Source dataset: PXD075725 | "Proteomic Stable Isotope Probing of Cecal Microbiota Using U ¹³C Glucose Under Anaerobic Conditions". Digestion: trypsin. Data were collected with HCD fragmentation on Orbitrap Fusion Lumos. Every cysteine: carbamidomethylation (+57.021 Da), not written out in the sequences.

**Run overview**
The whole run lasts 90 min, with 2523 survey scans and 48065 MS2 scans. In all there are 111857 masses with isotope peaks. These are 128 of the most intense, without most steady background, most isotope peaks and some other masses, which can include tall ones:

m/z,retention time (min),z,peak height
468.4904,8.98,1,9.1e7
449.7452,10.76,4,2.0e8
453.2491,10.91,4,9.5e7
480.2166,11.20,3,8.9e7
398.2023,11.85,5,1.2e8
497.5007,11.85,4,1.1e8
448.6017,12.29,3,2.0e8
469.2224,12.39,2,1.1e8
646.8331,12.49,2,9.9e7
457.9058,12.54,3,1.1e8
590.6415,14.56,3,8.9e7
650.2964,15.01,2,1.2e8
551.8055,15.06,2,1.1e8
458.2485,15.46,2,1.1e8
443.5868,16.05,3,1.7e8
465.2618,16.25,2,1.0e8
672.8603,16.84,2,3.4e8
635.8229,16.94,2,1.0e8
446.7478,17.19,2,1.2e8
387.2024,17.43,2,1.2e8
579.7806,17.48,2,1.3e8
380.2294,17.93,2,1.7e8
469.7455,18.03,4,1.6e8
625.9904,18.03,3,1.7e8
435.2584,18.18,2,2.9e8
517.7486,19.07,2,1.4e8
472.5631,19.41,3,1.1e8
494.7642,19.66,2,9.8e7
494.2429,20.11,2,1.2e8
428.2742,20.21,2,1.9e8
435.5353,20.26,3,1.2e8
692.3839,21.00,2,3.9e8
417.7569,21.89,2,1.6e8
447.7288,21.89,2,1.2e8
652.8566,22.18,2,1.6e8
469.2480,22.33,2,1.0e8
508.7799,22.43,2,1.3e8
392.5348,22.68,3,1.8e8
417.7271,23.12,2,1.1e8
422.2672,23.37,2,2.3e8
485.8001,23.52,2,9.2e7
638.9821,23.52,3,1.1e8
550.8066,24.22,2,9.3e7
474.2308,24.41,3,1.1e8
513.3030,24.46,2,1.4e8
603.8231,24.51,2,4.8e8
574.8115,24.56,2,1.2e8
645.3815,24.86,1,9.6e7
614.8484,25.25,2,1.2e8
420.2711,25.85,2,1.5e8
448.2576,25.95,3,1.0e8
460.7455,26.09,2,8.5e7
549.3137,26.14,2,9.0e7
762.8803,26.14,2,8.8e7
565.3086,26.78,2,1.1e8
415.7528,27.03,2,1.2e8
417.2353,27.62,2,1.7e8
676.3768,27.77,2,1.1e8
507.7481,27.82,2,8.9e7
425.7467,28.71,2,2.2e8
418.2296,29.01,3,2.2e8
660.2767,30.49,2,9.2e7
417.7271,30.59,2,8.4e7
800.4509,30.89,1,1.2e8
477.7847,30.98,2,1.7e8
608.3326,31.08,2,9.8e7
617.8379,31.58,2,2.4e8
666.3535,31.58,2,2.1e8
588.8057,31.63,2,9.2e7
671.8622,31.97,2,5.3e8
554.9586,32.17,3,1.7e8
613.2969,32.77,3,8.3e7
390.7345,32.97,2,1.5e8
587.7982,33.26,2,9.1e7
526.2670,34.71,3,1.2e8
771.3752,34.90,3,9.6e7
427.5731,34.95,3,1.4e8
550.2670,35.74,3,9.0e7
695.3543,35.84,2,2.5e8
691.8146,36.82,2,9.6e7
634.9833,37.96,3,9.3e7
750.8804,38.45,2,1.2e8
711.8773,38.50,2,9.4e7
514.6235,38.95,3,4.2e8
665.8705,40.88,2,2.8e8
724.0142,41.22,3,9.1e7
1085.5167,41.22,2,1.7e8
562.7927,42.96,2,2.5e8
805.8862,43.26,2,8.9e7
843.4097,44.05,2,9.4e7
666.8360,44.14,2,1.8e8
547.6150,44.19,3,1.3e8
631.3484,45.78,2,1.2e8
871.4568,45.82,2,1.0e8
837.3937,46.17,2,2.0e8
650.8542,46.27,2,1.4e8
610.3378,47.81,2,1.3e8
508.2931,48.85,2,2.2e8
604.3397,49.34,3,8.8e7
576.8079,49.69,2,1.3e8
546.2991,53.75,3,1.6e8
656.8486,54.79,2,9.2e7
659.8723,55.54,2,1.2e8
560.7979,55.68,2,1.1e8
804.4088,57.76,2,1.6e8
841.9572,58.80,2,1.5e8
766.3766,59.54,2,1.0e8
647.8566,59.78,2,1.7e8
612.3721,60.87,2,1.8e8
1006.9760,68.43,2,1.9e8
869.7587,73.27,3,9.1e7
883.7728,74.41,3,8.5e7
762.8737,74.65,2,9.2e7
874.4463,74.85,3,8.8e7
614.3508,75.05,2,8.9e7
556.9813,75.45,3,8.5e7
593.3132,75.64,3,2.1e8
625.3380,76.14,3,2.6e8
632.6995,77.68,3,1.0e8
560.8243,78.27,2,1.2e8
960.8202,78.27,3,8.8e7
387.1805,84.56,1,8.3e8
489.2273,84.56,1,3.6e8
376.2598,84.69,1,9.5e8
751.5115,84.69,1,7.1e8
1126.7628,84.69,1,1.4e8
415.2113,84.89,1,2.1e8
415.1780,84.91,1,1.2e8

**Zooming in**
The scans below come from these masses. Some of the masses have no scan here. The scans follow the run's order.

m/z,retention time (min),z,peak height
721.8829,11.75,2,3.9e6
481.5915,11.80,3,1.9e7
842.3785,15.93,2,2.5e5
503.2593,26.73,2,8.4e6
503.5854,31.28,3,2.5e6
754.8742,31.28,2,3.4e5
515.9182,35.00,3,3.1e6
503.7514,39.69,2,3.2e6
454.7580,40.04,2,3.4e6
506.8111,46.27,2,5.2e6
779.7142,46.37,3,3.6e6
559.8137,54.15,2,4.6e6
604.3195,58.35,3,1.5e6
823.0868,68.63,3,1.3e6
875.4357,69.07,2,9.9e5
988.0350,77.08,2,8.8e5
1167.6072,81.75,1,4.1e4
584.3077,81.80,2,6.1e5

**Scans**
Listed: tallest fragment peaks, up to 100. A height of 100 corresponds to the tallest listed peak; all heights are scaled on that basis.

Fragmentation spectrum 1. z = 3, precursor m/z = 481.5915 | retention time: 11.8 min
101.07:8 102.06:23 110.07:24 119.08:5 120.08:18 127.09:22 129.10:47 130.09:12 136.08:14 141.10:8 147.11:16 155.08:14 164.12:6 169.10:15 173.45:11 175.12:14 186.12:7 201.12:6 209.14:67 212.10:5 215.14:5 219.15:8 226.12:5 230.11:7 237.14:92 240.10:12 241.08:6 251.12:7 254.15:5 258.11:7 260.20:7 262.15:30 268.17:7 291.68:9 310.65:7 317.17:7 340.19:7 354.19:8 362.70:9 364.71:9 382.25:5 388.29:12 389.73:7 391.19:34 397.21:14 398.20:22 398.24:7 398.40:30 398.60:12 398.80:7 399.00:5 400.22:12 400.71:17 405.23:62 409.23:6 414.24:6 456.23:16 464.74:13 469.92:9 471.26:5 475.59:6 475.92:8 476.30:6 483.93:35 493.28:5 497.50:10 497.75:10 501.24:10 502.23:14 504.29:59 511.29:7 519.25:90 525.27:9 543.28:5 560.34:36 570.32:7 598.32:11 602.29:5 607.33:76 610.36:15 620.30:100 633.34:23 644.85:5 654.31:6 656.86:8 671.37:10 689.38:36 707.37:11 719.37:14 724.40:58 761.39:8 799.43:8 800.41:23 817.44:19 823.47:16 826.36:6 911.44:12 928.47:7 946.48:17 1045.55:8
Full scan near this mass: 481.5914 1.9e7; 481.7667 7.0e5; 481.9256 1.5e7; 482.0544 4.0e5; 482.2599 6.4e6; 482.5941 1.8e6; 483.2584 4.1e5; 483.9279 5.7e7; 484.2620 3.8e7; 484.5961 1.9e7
Rank 1: GPVKEVNVTQESR
Certainty: 0.99
Not ruled out: none found
Peak annotations: 175.12 y1; 262.15 y2; 391.19 y3; 519.25 y4; 620.30 y5; 310.65 y5^2+; 719.37 y6; 397.21 y10^3+; 644.85 y11^2+; 155.08 b2; 254.15 b3; 382.25 b4; 511.29 b5; 610.36 b6; 724.40 b7; 362.70 b7^2+; 823.47 b8; 501.24 y4-H2O; 502.23 y4-NH3; 251.12 y4-H2O^2+; 602.29 y5-H2O; 493.28 b5-H2O; 707.37 b7-NH3; 354.19 b7-NH3^2+; 127.09 a2; 475.59 precursor-H2O^3+; 475.92 precursor-NH3^3+; 414.24 int. VNVT; 471.26 int. KEVN; 101.07 imm(Q); 102.06 imm(E)

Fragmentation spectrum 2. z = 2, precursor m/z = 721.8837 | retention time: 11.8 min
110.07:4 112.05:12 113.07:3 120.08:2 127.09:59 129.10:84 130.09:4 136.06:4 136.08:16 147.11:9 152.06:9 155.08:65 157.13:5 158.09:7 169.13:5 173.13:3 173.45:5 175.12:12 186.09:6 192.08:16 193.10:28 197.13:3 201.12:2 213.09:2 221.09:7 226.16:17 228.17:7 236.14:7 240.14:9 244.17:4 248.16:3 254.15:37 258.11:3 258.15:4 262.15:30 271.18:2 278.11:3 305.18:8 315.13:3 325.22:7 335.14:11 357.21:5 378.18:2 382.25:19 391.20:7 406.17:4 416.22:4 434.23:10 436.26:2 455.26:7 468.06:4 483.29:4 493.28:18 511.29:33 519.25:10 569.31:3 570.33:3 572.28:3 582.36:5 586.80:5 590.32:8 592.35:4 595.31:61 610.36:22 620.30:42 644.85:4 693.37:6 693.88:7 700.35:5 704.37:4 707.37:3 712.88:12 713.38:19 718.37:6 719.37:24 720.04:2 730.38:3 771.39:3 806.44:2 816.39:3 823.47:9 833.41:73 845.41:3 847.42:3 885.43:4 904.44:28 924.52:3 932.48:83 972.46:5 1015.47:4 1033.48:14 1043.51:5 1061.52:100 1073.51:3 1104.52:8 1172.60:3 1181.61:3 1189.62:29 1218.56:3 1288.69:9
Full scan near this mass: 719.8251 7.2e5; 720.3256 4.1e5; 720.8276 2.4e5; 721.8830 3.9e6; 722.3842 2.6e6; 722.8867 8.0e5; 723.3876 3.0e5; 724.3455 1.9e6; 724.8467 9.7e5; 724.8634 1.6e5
The same neutral mass as scan 1, in a different charge state and at about the same time. Shared peaks include scan 1's b8, y1, y2, y3, y4, y5, y6 and y11^2+.
Rank 1: GPVKEVNVTQESR
Certainty: 0.99
Not ruled out: none found
Peak annotations: 175.12 y1; 262.15 y2; 391.20 y3; 519.25 y4; 620.30 y5; 719.37 y6; 833.41 y7; 932.48 y8; 1061.52 y9; 1189.62 y10; 595.31 y10^2+; 1288.69 y11; 644.85 y11^2+; 693.37 y12^2+; 155.08 b2; 254.15 b3; 382.25 b4; 511.29 b5; 610.36 b6; 823.47 b8; 924.52 b9; 1181.61 b11; 158.09 y1-NH3; 816.39 y7-NH3; 1043.51 y9-H2O; 1172.60 y10-NH3; 586.80 y10-NH3^2+; 236.14 b3-H2O; 493.28 b5-H2O; 592.35 b6-H2O; 707.37 b7-NH3; 806.44 b8-NH3; 127.09 a2; 226.16 a3; 483.29 a5; 582.36 a6; 712.88 precursor-H2O^2+; 713.38 precursor-NH3^2+; 169.13 int. PV-CO; 173.13 int. VT-CO; 197.13 int. PV; 201.12 int. VT; 228.17 int. VK; 240.14 int. KE-H2O; 258.11 int. QE; 258.15 int. KE; 325.22 int. PVK; 357.21 int. VKE; 693.88 y12^2+ 13C

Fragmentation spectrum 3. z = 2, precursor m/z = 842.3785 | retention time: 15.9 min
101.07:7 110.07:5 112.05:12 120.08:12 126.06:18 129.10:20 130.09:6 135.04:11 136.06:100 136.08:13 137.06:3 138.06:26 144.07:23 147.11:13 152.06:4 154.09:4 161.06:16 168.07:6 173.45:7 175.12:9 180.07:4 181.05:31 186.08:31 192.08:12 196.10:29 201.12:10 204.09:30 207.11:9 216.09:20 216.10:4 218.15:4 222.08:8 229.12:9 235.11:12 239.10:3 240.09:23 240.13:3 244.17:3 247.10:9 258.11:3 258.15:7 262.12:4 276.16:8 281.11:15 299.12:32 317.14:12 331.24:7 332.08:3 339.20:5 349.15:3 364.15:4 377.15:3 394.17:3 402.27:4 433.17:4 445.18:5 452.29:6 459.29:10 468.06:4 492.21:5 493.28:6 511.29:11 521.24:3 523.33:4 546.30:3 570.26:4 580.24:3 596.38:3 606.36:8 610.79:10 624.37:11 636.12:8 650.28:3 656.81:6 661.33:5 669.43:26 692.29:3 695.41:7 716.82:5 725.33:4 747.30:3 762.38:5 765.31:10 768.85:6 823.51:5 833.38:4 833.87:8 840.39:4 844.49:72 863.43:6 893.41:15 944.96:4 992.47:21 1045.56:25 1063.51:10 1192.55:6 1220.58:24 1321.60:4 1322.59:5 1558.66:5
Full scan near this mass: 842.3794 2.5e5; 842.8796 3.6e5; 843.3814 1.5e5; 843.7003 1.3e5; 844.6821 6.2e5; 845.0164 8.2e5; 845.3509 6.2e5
Rank 1: FSQEEAVKDENMEK
Certainty: 0.99
Not ruled out: none found
Peak annotations: 147.11 y1; 276.16 y2; 521.24 y4; 650.28 y5; 765.31 y6; 893.41 y7; 992.47 y8; 1063.51 y9; 1192.55 y10; 1321.60 y11; 725.33 y12^2+; 768.85 y13^2+; 235.11 b2; 492.21 b4; 692.29 b6; 129.10 y1-H2O; 130.09 y1-NH3; 258.15 y2-H2O; 747.30 y6-H2O; 716.82 y12-NH3^2+; 207.11 a2; 833.38 precursor-H2O^2+; 833.87 precursor-NH3^2+; 101.07 imm(Q); 120.08 imm(F); 1322.59 y11 13C

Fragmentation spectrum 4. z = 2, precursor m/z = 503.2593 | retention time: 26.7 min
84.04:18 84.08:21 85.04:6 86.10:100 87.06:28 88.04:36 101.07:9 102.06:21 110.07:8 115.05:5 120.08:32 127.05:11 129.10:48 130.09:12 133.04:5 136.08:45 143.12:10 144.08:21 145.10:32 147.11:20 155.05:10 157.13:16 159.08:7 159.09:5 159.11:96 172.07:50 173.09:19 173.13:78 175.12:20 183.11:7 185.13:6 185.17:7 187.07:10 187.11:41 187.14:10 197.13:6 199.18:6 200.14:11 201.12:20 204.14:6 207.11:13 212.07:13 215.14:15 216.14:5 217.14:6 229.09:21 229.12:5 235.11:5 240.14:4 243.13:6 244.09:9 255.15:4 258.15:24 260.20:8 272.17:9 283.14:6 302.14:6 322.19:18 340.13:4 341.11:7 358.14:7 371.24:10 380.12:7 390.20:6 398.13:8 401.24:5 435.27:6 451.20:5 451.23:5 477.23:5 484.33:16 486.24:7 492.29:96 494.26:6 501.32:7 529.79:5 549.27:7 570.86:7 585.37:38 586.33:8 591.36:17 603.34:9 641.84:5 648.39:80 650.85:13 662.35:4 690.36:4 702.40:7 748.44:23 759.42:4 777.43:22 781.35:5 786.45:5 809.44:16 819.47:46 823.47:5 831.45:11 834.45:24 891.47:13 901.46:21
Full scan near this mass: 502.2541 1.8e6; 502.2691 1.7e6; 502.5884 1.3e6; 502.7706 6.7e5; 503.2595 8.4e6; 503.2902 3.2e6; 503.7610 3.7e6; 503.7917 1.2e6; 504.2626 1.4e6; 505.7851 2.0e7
Rank 1: NGGEGVGLFR
Certainty: 0.99
Not ruled out: none found
Peak annotations: 175.12 y1; 322.19 y2; 435.27 y3; 492.29 y4; 591.36 y5; 648.39 y6; 777.43 y7; 834.45 y8; 891.47 y9; 172.07 b2; 229.09 b3; 358.14 b4; 759.42 y7-H2O; 155.05 b2-NH3; 212.07 b3-NH3; 340.13 b4-H2O; 341.11 b4-NH3; 398.13 b5-NH3; 87.06 a1; 144.08 a2; 494.26 precursor-H2O^2+; 244.09 int. GGE; 84.04 imm(E-H2O); 86.10 imm(L/I); 102.06 imm(E); 120.08 imm(F)

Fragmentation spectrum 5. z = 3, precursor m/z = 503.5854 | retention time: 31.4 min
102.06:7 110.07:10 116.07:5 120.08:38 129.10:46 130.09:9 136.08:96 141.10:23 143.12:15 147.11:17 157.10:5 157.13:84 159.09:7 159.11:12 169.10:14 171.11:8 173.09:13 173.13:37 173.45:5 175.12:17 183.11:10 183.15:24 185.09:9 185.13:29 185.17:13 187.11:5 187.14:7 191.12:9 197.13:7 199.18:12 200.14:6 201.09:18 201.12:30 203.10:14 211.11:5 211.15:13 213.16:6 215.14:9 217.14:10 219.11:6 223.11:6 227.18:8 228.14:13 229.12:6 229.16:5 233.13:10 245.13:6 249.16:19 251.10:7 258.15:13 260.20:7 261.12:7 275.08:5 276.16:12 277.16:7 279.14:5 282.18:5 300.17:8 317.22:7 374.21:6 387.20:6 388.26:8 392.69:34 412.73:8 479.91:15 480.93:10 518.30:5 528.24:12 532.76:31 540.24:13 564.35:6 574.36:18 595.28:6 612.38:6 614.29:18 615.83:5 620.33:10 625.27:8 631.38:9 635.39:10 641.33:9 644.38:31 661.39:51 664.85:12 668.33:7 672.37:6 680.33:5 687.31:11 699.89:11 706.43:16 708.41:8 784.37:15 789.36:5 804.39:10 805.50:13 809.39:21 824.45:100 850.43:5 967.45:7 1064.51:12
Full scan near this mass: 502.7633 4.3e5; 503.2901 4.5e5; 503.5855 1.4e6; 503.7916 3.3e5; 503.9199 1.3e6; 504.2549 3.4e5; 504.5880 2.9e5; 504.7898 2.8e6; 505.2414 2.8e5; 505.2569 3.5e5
Rank 1: APIYPYYLHDEK
Certainty: 0.99
Not ruled out: none found
Peak annotations: 147.11 y1; 276.16 y2; 528.24 y4; 641.33 y5; 804.39 y6; 967.45 y7; 1064.51 y8; 532.76 y8^2+; 614.29 y9^2+; 479.91 y11^3+; 169.10 b2; 282.18 b3; 129.10 y1-H2O; 130.09 y1-NH3; 258.15 y2-H2O; 141.10 a2; 374.21 int. PIY; 789.36 int. PYYLHD; 102.06 imm(E); 110.07 imm(H); 136.08 imm(Y)

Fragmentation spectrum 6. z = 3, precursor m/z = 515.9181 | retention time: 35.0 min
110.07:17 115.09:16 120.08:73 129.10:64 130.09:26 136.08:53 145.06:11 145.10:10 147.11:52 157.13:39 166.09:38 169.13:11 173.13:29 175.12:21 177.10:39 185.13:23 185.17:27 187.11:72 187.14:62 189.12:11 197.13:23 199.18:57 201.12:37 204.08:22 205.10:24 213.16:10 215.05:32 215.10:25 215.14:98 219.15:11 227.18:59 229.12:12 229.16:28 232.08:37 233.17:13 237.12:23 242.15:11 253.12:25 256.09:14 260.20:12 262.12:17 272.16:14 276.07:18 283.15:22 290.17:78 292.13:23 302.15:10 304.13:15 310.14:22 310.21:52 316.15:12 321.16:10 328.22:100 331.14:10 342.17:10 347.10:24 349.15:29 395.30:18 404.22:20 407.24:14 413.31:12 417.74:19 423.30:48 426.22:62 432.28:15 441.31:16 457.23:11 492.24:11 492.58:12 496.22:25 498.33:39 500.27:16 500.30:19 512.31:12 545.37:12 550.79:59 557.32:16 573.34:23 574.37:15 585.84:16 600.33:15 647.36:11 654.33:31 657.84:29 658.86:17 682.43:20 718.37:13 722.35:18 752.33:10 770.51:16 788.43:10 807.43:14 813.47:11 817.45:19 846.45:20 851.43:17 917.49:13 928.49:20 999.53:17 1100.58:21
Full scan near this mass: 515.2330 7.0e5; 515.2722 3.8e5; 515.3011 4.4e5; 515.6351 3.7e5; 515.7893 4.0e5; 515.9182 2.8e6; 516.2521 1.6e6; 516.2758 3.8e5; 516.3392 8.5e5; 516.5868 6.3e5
Rank 1: ACDVTADMHITAIK
Certainty: 0.99
Not ruled out: none found
Peak annotations: 147.11 y1; 260.20 y2; 432.28 y4; 545.37 y5; 682.43 y6; 813.47 y7; 407.24 y7^2+; 928.49 y8; 999.53 y9; 500.27 y9^2+; 1100.58 y10; 550.79 y10^2+; 600.33 y11^2+; 657.84 y12^2+; 492.24 y13^3+; 232.08 b2; 347.10 b3; 129.10 y1-H2O; 130.09 y1-NH3; 204.08 a2; 110.07 imm(H); 492.58 y13^3+ 13C

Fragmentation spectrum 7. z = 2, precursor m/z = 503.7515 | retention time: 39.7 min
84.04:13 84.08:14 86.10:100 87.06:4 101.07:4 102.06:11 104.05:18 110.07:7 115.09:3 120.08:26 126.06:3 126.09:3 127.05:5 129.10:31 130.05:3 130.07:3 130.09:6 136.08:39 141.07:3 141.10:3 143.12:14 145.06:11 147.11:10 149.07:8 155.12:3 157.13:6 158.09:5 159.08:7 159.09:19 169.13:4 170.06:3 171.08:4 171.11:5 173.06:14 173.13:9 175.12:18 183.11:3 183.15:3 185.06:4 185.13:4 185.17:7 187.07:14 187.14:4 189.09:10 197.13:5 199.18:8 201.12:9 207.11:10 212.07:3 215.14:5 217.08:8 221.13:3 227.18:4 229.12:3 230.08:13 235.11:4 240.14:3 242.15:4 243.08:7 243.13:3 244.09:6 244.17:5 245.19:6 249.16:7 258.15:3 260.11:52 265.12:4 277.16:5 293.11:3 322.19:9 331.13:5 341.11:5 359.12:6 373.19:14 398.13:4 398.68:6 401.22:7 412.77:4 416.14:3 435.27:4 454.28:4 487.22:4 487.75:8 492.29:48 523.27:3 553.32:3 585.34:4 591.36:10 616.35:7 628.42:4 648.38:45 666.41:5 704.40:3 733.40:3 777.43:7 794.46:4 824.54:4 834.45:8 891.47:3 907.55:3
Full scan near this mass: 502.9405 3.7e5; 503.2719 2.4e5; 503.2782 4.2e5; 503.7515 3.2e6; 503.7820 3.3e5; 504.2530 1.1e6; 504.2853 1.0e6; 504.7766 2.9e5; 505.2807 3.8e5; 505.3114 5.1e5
Compared with scan 4, this peptide measures about 0.98 Da heavier. Recurring here: scan 4's y2, y3, y4, y5, y6, y7, y8 and y9. Moved by the same mass: scan 4's b2 to 173.06, b3 to 230.08, b4 to 359.12.
Rank 1: N[Deamidated]GGEGVGLFR
Certainty: 0.99
Not ruled out: none found
Peak annotations: 175.12 y1; 322.19 y2; 435.27 y3; 492.29 y4; 591.36 y5; 648.38 y6; 777.43 y7; 834.45 y8; 891.47 y9; 173.06 b2; 230.08 b3; 359.12 b4; 416.14 b5; 158.09 y1-NH3; 212.07 b3-H2O; 341.11 b4-H2O; 398.13 b5-H2O; 145.06 a2; 331.13 a4; 244.09 int. GGE; 84.04 imm(E-H2O); 86.10 imm(L/I); 102.06 imm(E); 120.08 imm(F)

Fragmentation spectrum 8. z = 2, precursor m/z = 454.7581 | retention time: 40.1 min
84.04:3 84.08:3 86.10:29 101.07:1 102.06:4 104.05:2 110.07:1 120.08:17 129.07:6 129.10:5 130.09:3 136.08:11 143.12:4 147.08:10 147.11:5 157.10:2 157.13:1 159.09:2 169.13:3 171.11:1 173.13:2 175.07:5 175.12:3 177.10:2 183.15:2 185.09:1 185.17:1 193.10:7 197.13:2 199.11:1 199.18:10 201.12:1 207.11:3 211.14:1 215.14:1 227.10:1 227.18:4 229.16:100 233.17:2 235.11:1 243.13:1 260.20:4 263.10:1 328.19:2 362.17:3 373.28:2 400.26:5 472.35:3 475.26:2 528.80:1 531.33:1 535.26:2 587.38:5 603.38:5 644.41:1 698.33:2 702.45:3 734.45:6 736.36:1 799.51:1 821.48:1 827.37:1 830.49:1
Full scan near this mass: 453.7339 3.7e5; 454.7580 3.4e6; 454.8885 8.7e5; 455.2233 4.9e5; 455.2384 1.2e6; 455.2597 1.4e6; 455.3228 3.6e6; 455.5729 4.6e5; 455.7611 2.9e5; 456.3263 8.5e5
Rank 1: SSFDVILK
Certainty: 0.99
Not ruled out: none found
Peak annotations: 147.11 y1; 260.20 y2; 373.28 y3; 472.35 y4; 587.38 y5; 734.45 y6; 821.48 y7; 175.07 b2; 129.10 y1-H2O; 130.09 y1-NH3; 147.08 a2; 328.19 int. DVI; 362.17 int. FDV; 475.26 int. FDVI; 84.08 imm(K-NH3); 86.10 imm(L/I); 120.08 imm(F)

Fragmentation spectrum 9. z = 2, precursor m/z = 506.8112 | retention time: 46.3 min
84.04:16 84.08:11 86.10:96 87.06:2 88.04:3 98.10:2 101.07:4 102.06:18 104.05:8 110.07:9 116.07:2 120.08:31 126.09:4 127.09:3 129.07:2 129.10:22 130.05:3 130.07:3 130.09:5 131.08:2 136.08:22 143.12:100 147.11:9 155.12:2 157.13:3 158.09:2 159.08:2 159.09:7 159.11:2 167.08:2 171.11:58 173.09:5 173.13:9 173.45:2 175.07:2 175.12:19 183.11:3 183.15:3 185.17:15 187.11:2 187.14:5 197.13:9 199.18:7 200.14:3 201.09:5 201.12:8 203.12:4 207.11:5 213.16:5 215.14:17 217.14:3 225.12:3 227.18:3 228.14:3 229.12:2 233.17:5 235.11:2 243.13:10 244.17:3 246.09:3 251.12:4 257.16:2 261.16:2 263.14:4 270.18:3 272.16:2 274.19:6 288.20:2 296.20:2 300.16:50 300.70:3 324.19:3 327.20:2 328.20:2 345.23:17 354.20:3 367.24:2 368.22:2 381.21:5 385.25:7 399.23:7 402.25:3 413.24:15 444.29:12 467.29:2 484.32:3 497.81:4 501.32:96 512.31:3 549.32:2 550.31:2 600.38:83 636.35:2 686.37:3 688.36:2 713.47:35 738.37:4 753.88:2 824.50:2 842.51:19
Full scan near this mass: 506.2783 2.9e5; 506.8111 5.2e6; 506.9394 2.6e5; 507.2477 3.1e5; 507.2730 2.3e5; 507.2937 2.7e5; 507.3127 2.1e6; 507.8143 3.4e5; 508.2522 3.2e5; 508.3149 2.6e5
Rank 1: GLEIVGVAVR
Certainty: 0.99
Not ruled out: none found
Peak annotations: 175.12 y1; 274.19 y2; 345.23 y3; 444.29 y4; 501.32 y5; 600.38 y6; 300.70 y6^2+; 713.47 y7; 842.51 y8; 171.11 b2; 300.16 b3; 413.24 b4; 512.31 b5; 158.09 y1-NH3; 257.16 y2-NH3; 328.20 y3-NH3; 824.50 y8-H2O; 143.12 a2; 272.16 a3; 385.25 a4; 484.32 a5; 497.81 precursor-H2O^2+; 185.17 int. IV-CO; 213.16 int. IV; 215.14 int. LE-CO; 225.12 int. LE-H2O; 228.14 int. GVA; 243.13 int. LE; 270.18 int. IVG; 327.20 int. VGVA; 399.23 int. EIVG; 84.04 imm(E-H2O); 86.10 imm(L/I); 102.06 imm(E)

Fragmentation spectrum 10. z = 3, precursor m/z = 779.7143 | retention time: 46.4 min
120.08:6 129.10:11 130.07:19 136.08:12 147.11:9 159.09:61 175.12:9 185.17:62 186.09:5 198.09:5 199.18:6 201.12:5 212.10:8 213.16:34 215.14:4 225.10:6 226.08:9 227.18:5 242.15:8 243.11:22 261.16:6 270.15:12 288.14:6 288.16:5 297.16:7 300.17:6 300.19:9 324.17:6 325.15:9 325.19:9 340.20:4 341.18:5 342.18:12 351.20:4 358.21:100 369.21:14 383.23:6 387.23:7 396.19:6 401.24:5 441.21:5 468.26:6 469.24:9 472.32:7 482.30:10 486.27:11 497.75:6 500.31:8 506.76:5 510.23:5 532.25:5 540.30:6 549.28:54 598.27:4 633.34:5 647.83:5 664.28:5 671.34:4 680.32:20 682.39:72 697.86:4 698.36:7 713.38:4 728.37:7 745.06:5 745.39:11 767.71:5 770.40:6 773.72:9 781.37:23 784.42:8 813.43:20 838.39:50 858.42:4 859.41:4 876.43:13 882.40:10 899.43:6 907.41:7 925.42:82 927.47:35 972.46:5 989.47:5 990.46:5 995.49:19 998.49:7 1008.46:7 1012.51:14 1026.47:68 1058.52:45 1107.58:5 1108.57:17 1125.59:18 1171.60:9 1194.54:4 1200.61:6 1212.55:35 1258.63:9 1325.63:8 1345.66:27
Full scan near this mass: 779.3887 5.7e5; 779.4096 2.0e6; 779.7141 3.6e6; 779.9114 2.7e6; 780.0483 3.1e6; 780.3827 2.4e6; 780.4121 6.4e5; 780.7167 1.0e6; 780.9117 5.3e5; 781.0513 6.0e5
Rank 1: QNVADNKEIIWTSGTMPNYR
Certainty: 0.99
Not ruled out: none found
Peak annotations: 175.12 y1; 549.28 y4; 680.32 y5; 781.37 y6; 838.39 y7; 925.42 y8; 1026.47 y9; 1212.55 y10; 1325.63 y11; 998.49 y17^2+; 243.11 b2; 342.18 b3; 899.43 b8; 1012.51 b9; 506.76 b9^2+; 1125.59 b10; 532.25 y4-NH3; 907.41 y8-H2O; 1008.46 y9-H2O; 1194.54 y10-H2O; 598.27 y10-NH3^2+; 989.47 y17-H2O^2+; 225.10 b2-H2O; 226.08 b2-NH3; 324.17 b3-H2O; 325.15 b3-NH3; 396.19 b4-NH3; 510.23 b5-H2O; 882.40 b8-NH3; 441.21 b8-H2O^2+; 995.49 b9-NH3; 497.75 b9-H2O^2+; 1107.58 b10-H2O; 1108.57 b10-NH3; 647.83 b11-NH3^2+; 697.86 b12-H2O^2+; 698.36 b12-NH3^2+; 773.72 precursor-H2O^3+; 199.18 int. II-CO; 212.10 int. PN; 227.18 int. II; 288.14 int. WT; 300.17 int. IW; 136.08 imm(Y); 159.09 imm(W)
Probably mixed in: LVSSLMNMPVQPNK (2+, m/z 779.41): 147.11 y1; 213.16 b2; 261.16 y2; 300.19 b3; 358.21 y3; 387.23 b4; 486.27 y4; 500.31 b5; 682.39 y6; 745.39 b7; 813.43 y7; 876.43 b8; 927.47 y8; 1058.52 y9; 1171.60 y10; 1200.61 b11; 1258.63 y11; 1345.66 y12

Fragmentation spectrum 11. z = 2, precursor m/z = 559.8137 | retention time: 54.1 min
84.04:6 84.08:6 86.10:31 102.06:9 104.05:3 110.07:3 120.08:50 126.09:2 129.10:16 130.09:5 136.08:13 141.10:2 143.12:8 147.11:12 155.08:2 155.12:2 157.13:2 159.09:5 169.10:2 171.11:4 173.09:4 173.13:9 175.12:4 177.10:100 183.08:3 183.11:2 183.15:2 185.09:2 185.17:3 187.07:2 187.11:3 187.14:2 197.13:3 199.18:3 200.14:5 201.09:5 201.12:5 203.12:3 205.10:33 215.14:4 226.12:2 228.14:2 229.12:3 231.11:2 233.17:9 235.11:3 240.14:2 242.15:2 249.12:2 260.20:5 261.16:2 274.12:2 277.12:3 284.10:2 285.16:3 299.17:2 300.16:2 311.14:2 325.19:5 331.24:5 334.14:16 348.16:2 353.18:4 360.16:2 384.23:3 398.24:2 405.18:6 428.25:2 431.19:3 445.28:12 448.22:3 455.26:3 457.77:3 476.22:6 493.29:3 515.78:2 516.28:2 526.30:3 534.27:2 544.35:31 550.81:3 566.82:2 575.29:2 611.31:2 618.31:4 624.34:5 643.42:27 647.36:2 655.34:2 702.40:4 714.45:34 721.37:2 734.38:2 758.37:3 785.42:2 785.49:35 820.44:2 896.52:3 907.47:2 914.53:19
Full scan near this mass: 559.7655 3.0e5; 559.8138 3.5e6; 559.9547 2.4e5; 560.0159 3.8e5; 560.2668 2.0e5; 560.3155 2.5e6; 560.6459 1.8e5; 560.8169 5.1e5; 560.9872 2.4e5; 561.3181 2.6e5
Rank 1: GFEAAVVNALK
Certainty: 0.99
Not ruled out: none found
Peak annotations: 147.11 y1; 260.20 y2; 331.24 y3; 445.28 y4; 544.35 y5; 643.42 y6; 714.45 y7; 785.49 y8; 914.53 y9; 457.77 y9^2+; 205.10 b2; 334.14 b3; 405.18 b4; 476.22 b5; 575.29 b6; 129.10 y1-H2O; 130.09 y1-NH3; 428.25 y4-NH3; 896.52 y9-H2O; 177.10 a2; 448.22 a5; 550.81 precursor-H2O^2+; 143.12 int. AV-CO; 171.11 int. AV; 173.09 int. EA-CO; 183.08 int. EA-H2O; 201.09 int. EA; 242.15 int. AAV; 249.12 int. FE-CO; 277.12 int. FE; 285.16 int. VNA; 299.17 int. NAL; 348.16 int. FEA; 384.23 int. AVVN; 398.24 int. VNAL; 84.04 imm(E-H2O); 84.08 imm(K-NH3); 86.10 imm(L/I); 102.06 imm(E); 120.08 imm(F)

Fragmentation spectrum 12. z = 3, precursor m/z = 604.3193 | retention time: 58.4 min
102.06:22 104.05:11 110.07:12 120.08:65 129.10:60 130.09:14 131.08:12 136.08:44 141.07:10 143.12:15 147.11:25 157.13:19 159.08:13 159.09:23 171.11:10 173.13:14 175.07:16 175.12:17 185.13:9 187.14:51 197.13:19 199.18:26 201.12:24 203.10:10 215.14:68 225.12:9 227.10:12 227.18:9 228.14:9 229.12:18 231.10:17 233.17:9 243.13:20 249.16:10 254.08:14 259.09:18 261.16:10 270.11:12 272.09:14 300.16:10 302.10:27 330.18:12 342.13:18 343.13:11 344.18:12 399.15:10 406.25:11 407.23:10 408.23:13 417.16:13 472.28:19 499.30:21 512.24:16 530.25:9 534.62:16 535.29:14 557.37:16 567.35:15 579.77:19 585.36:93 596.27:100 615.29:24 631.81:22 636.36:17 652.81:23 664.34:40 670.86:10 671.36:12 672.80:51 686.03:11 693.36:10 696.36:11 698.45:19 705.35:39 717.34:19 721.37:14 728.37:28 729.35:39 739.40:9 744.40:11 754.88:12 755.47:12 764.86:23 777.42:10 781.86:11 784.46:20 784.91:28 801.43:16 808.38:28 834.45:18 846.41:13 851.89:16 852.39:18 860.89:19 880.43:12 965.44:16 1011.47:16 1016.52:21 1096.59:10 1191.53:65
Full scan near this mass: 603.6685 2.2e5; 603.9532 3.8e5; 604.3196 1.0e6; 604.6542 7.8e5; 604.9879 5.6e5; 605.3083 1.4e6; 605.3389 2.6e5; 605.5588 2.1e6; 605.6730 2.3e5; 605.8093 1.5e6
Rank 1: ELLDAAHNLGLGAQFGGK
Certainty: 0.99
Not ruled out: none found
Peak annotations: 147.11 y1; 261.16 y3; 131.08 y3^2+; 408.23 y4; 664.34 y7; 777.42 y8; 834.45 y9; 670.86 y14^2+; 728.37 y15^2+; 784.91 y16^2+; 243.13 b2; 129.10 y1-H2O; 130.09 y1-NH3; 225.12 b2-H2O; 846.41 b8-H2O; 1016.52 b10-H2O; 693.36 b14-H2O^2+; 102.06 a1; 215.14 a2; 228.14 int. GLG; 300.16 int. LDA; 110.07 imm(H); 120.08 imm(F); 671.36 y14^2+ 13C
Probably mixed in: KLTEIIGTEELPEDEWEKMK (4+, m/z 605.31): 406.25 y3; 472.28 b4; 535.29 y4; 585.36 b5; 698.45 b6; 721.37 y5; 755.47 b7; 965.44 y7; 1191.53 y9

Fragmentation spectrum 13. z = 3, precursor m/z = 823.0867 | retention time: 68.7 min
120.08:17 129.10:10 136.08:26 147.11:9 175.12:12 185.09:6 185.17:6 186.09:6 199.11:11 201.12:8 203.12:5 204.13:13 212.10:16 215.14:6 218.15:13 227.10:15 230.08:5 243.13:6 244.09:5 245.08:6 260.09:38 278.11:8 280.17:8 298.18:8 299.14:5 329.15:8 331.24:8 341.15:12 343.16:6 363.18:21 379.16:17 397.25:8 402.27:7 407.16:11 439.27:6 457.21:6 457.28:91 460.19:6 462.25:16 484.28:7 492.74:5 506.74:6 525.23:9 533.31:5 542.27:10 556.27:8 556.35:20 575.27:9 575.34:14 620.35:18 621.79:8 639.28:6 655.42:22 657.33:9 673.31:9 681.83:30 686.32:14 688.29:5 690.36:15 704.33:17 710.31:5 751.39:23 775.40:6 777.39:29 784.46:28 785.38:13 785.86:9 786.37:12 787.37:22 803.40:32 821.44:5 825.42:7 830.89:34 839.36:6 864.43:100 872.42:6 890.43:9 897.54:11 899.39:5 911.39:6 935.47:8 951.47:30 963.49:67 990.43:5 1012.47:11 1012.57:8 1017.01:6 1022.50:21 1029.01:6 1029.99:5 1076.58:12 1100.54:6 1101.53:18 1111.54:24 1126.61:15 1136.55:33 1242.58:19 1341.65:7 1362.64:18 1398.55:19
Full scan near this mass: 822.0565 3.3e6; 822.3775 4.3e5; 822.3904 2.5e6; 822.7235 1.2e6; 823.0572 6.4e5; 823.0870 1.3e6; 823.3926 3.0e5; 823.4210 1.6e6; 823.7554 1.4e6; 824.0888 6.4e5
Rank 1: YNLCHPNIVMVNDLEVVPGVGK
Certainty: 0.99
Not ruled out: none found
Peak annotations: 147.11 y1; 204.13 y2; 457.28 y5; 556.35 y6; 655.42 y7; 784.46 y8; 897.54 y9; 1012.57 y10; 1126.61 y11; 278.11 b2; 688.29 b5; 899.39 b7; 1012.47 b8; 506.74 b8^2+; 1111.54 b9; 556.27 b9^2+; 1242.58 b10; 621.79 b10^2+; 1341.65 b11; 785.86 b13^2+; 129.10 y1-H2O; 329.15 int. VND; 343.16 int. NDL; 460.19 int. MVND; 462.25 int. HPNI; 136.08 imm(Y)
Probably mixed in: SGDFPTVVSPNPENAEAMSMAIAK (3+, m/z 821.72): 218.15 y2; 260.09 b3; 331.24 y3; 402.27 y4; 407.16 b4; 533.31 y5; 620.35 y6; 704.33 b7; 751.39 y7; 803.40 b8; 890.43 b9; 951.47 y9; 1022.50 y10; 1101.53 b11; 1136.55 y11; 1362.64 y13

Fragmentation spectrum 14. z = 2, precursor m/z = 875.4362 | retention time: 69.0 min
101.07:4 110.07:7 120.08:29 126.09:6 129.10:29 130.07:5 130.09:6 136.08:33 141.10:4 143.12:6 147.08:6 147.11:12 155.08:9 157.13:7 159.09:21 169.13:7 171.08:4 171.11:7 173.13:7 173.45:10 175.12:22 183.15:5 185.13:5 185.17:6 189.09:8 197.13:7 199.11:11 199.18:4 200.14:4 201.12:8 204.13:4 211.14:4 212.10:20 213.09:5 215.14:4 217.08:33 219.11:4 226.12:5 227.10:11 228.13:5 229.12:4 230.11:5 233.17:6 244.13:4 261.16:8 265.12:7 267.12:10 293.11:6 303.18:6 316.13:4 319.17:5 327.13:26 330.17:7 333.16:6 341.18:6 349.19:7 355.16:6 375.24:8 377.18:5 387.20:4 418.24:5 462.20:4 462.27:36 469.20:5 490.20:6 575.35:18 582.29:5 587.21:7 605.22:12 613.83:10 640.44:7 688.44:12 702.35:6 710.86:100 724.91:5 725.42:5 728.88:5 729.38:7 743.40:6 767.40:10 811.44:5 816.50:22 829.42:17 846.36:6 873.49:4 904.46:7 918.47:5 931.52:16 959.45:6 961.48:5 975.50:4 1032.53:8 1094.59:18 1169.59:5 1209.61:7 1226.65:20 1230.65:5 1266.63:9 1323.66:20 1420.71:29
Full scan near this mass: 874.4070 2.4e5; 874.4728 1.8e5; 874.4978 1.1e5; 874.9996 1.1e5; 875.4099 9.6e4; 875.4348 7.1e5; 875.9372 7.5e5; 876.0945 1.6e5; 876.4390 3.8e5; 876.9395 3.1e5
Rank 1: TDLPGGDYDQLISSIR
Certainty: 0.99
Not ruled out: none found
Peak annotations: 175.12 y1; 375.24 y3; 462.27 y4; 575.35 y5; 688.44 y6; 816.50 y7; 931.52 y8; 1094.59 y9; 1209.61 y10; 1266.63 y11; 1323.66 y12; 1420.71 y13; 710.86 y13^2+; 767.40 y14^2+; 217.08 b2; 330.17 b3; 702.35 y13-NH3^2+; 189.09 a2; 155.08 int. PG; 173.13 int. IS-CO; 183.15 int. LP-CO; 201.12 int. IS; 211.14 int. LP; 212.10 int. PGG; 229.12 int. DL; 327.13 int. PGGD; 490.20 int. PGGDY; 605.22 int. PGGDYD; 101.07 imm(Q); 136.08 imm(Y)

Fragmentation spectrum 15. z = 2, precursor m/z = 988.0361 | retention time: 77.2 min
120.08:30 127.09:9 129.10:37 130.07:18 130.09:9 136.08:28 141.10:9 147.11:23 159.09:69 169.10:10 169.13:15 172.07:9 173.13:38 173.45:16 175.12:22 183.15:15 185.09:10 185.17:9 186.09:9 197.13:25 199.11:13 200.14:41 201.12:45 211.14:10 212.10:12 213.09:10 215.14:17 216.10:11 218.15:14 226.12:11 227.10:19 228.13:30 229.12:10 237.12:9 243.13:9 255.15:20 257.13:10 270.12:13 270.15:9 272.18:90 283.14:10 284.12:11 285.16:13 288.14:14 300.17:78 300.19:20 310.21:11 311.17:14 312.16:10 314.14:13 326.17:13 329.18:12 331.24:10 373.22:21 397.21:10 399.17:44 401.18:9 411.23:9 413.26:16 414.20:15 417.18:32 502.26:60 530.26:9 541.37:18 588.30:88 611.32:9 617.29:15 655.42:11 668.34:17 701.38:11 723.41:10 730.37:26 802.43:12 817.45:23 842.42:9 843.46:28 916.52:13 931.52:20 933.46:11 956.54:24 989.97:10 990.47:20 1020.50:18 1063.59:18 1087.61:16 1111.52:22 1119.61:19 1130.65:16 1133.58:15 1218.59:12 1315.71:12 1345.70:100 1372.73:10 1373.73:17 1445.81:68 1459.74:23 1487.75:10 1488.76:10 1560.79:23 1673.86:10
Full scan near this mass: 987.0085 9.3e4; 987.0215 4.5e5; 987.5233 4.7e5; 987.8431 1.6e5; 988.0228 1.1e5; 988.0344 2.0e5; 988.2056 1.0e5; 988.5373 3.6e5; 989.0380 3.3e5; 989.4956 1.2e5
Rank 1: WTEIPTALFVGGLTSAGVR
Certainty: 0.90
Not ruled out: none found
Peak annotations: 175.12 y1; 817.45 y9; 916.52 y10; 1063.59 y11; 1445.81 y15; 723.41 y15^2+; 288.14 b2; 417.18 b3; 530.26 b4; 270.12 b2-H2O; 399.17 b3-H2O; 502.26 a4; 120.08 imm(F); 159.09 imm(W)

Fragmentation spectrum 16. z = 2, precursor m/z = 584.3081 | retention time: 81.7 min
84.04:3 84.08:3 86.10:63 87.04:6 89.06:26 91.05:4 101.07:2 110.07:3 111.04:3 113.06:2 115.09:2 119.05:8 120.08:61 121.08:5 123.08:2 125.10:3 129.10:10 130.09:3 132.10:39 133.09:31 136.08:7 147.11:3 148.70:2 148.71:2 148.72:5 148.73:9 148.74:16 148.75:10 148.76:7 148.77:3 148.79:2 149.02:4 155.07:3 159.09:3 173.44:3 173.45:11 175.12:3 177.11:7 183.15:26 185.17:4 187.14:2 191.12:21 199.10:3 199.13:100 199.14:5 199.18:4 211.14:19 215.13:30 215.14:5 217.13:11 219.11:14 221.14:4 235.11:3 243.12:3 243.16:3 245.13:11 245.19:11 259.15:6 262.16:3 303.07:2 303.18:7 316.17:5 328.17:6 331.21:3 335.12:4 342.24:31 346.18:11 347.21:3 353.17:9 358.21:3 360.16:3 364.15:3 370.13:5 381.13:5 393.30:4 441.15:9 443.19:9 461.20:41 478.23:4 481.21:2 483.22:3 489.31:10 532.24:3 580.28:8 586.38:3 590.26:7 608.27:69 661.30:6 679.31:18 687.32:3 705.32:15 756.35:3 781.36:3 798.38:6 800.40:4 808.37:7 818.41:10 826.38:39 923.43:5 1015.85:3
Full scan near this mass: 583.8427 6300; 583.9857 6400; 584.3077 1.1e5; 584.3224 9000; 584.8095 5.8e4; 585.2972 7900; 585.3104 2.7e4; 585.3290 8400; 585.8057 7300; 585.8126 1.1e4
Rank 1: FAPFTDFPIL
Certainty: 0.95
Not ruled out: none found
Peak annotations: 132.10 y1; 245.19 y2; 342.24 y3; 489.31 y4; 219.11 b2; 316.17 b3; 679.31 b6; 826.38 b7; 923.43 b8; 661.30 b6-H2O; 808.37 b7-H2O; 191.12 a2; 798.38 a7; 328.17 int. PFT-H2O; 346.18 int. PFT; 358.21 int. FPI; 360.16 int. DFP; 364.15 int. FTD; 461.20 int. PFTD; 608.27 int. PFTDF; 705.32 int. PFTDFP; 86.10 imm(L/I); 120.08 imm(F)

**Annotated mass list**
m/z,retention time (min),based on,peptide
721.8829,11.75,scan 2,GPVKEVNVTQESR
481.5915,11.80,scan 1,GPVKEVNVTQESR
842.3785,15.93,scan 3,FSQEEAVKDENMEK
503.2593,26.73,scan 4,NGGEGVGLFR
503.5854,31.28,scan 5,APIYPYYLHDEK
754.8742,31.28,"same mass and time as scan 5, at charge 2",APIYPYYLHDEK
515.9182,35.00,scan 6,ACDVTADMHITAIK
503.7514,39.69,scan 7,N[Deamidated]GGEGVGLFR
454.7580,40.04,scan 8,SSFDVILK
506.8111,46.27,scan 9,GLEIVGVAVR
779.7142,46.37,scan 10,QNVADNKEIIWTSGTMPNYR
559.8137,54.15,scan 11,GFEAAVVNALK
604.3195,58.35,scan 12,ELLDAAHNLGLGAQFGGK
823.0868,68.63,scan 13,YNLCHPNIVMVNDLEVVPGVGK
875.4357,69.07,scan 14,TDLPGGDYDQLISSIR
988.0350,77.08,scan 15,WTEIPTALFVGGLTSAGVR
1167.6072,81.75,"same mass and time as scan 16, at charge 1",FAPFTDFPIL
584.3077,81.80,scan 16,FAPFTDFPIL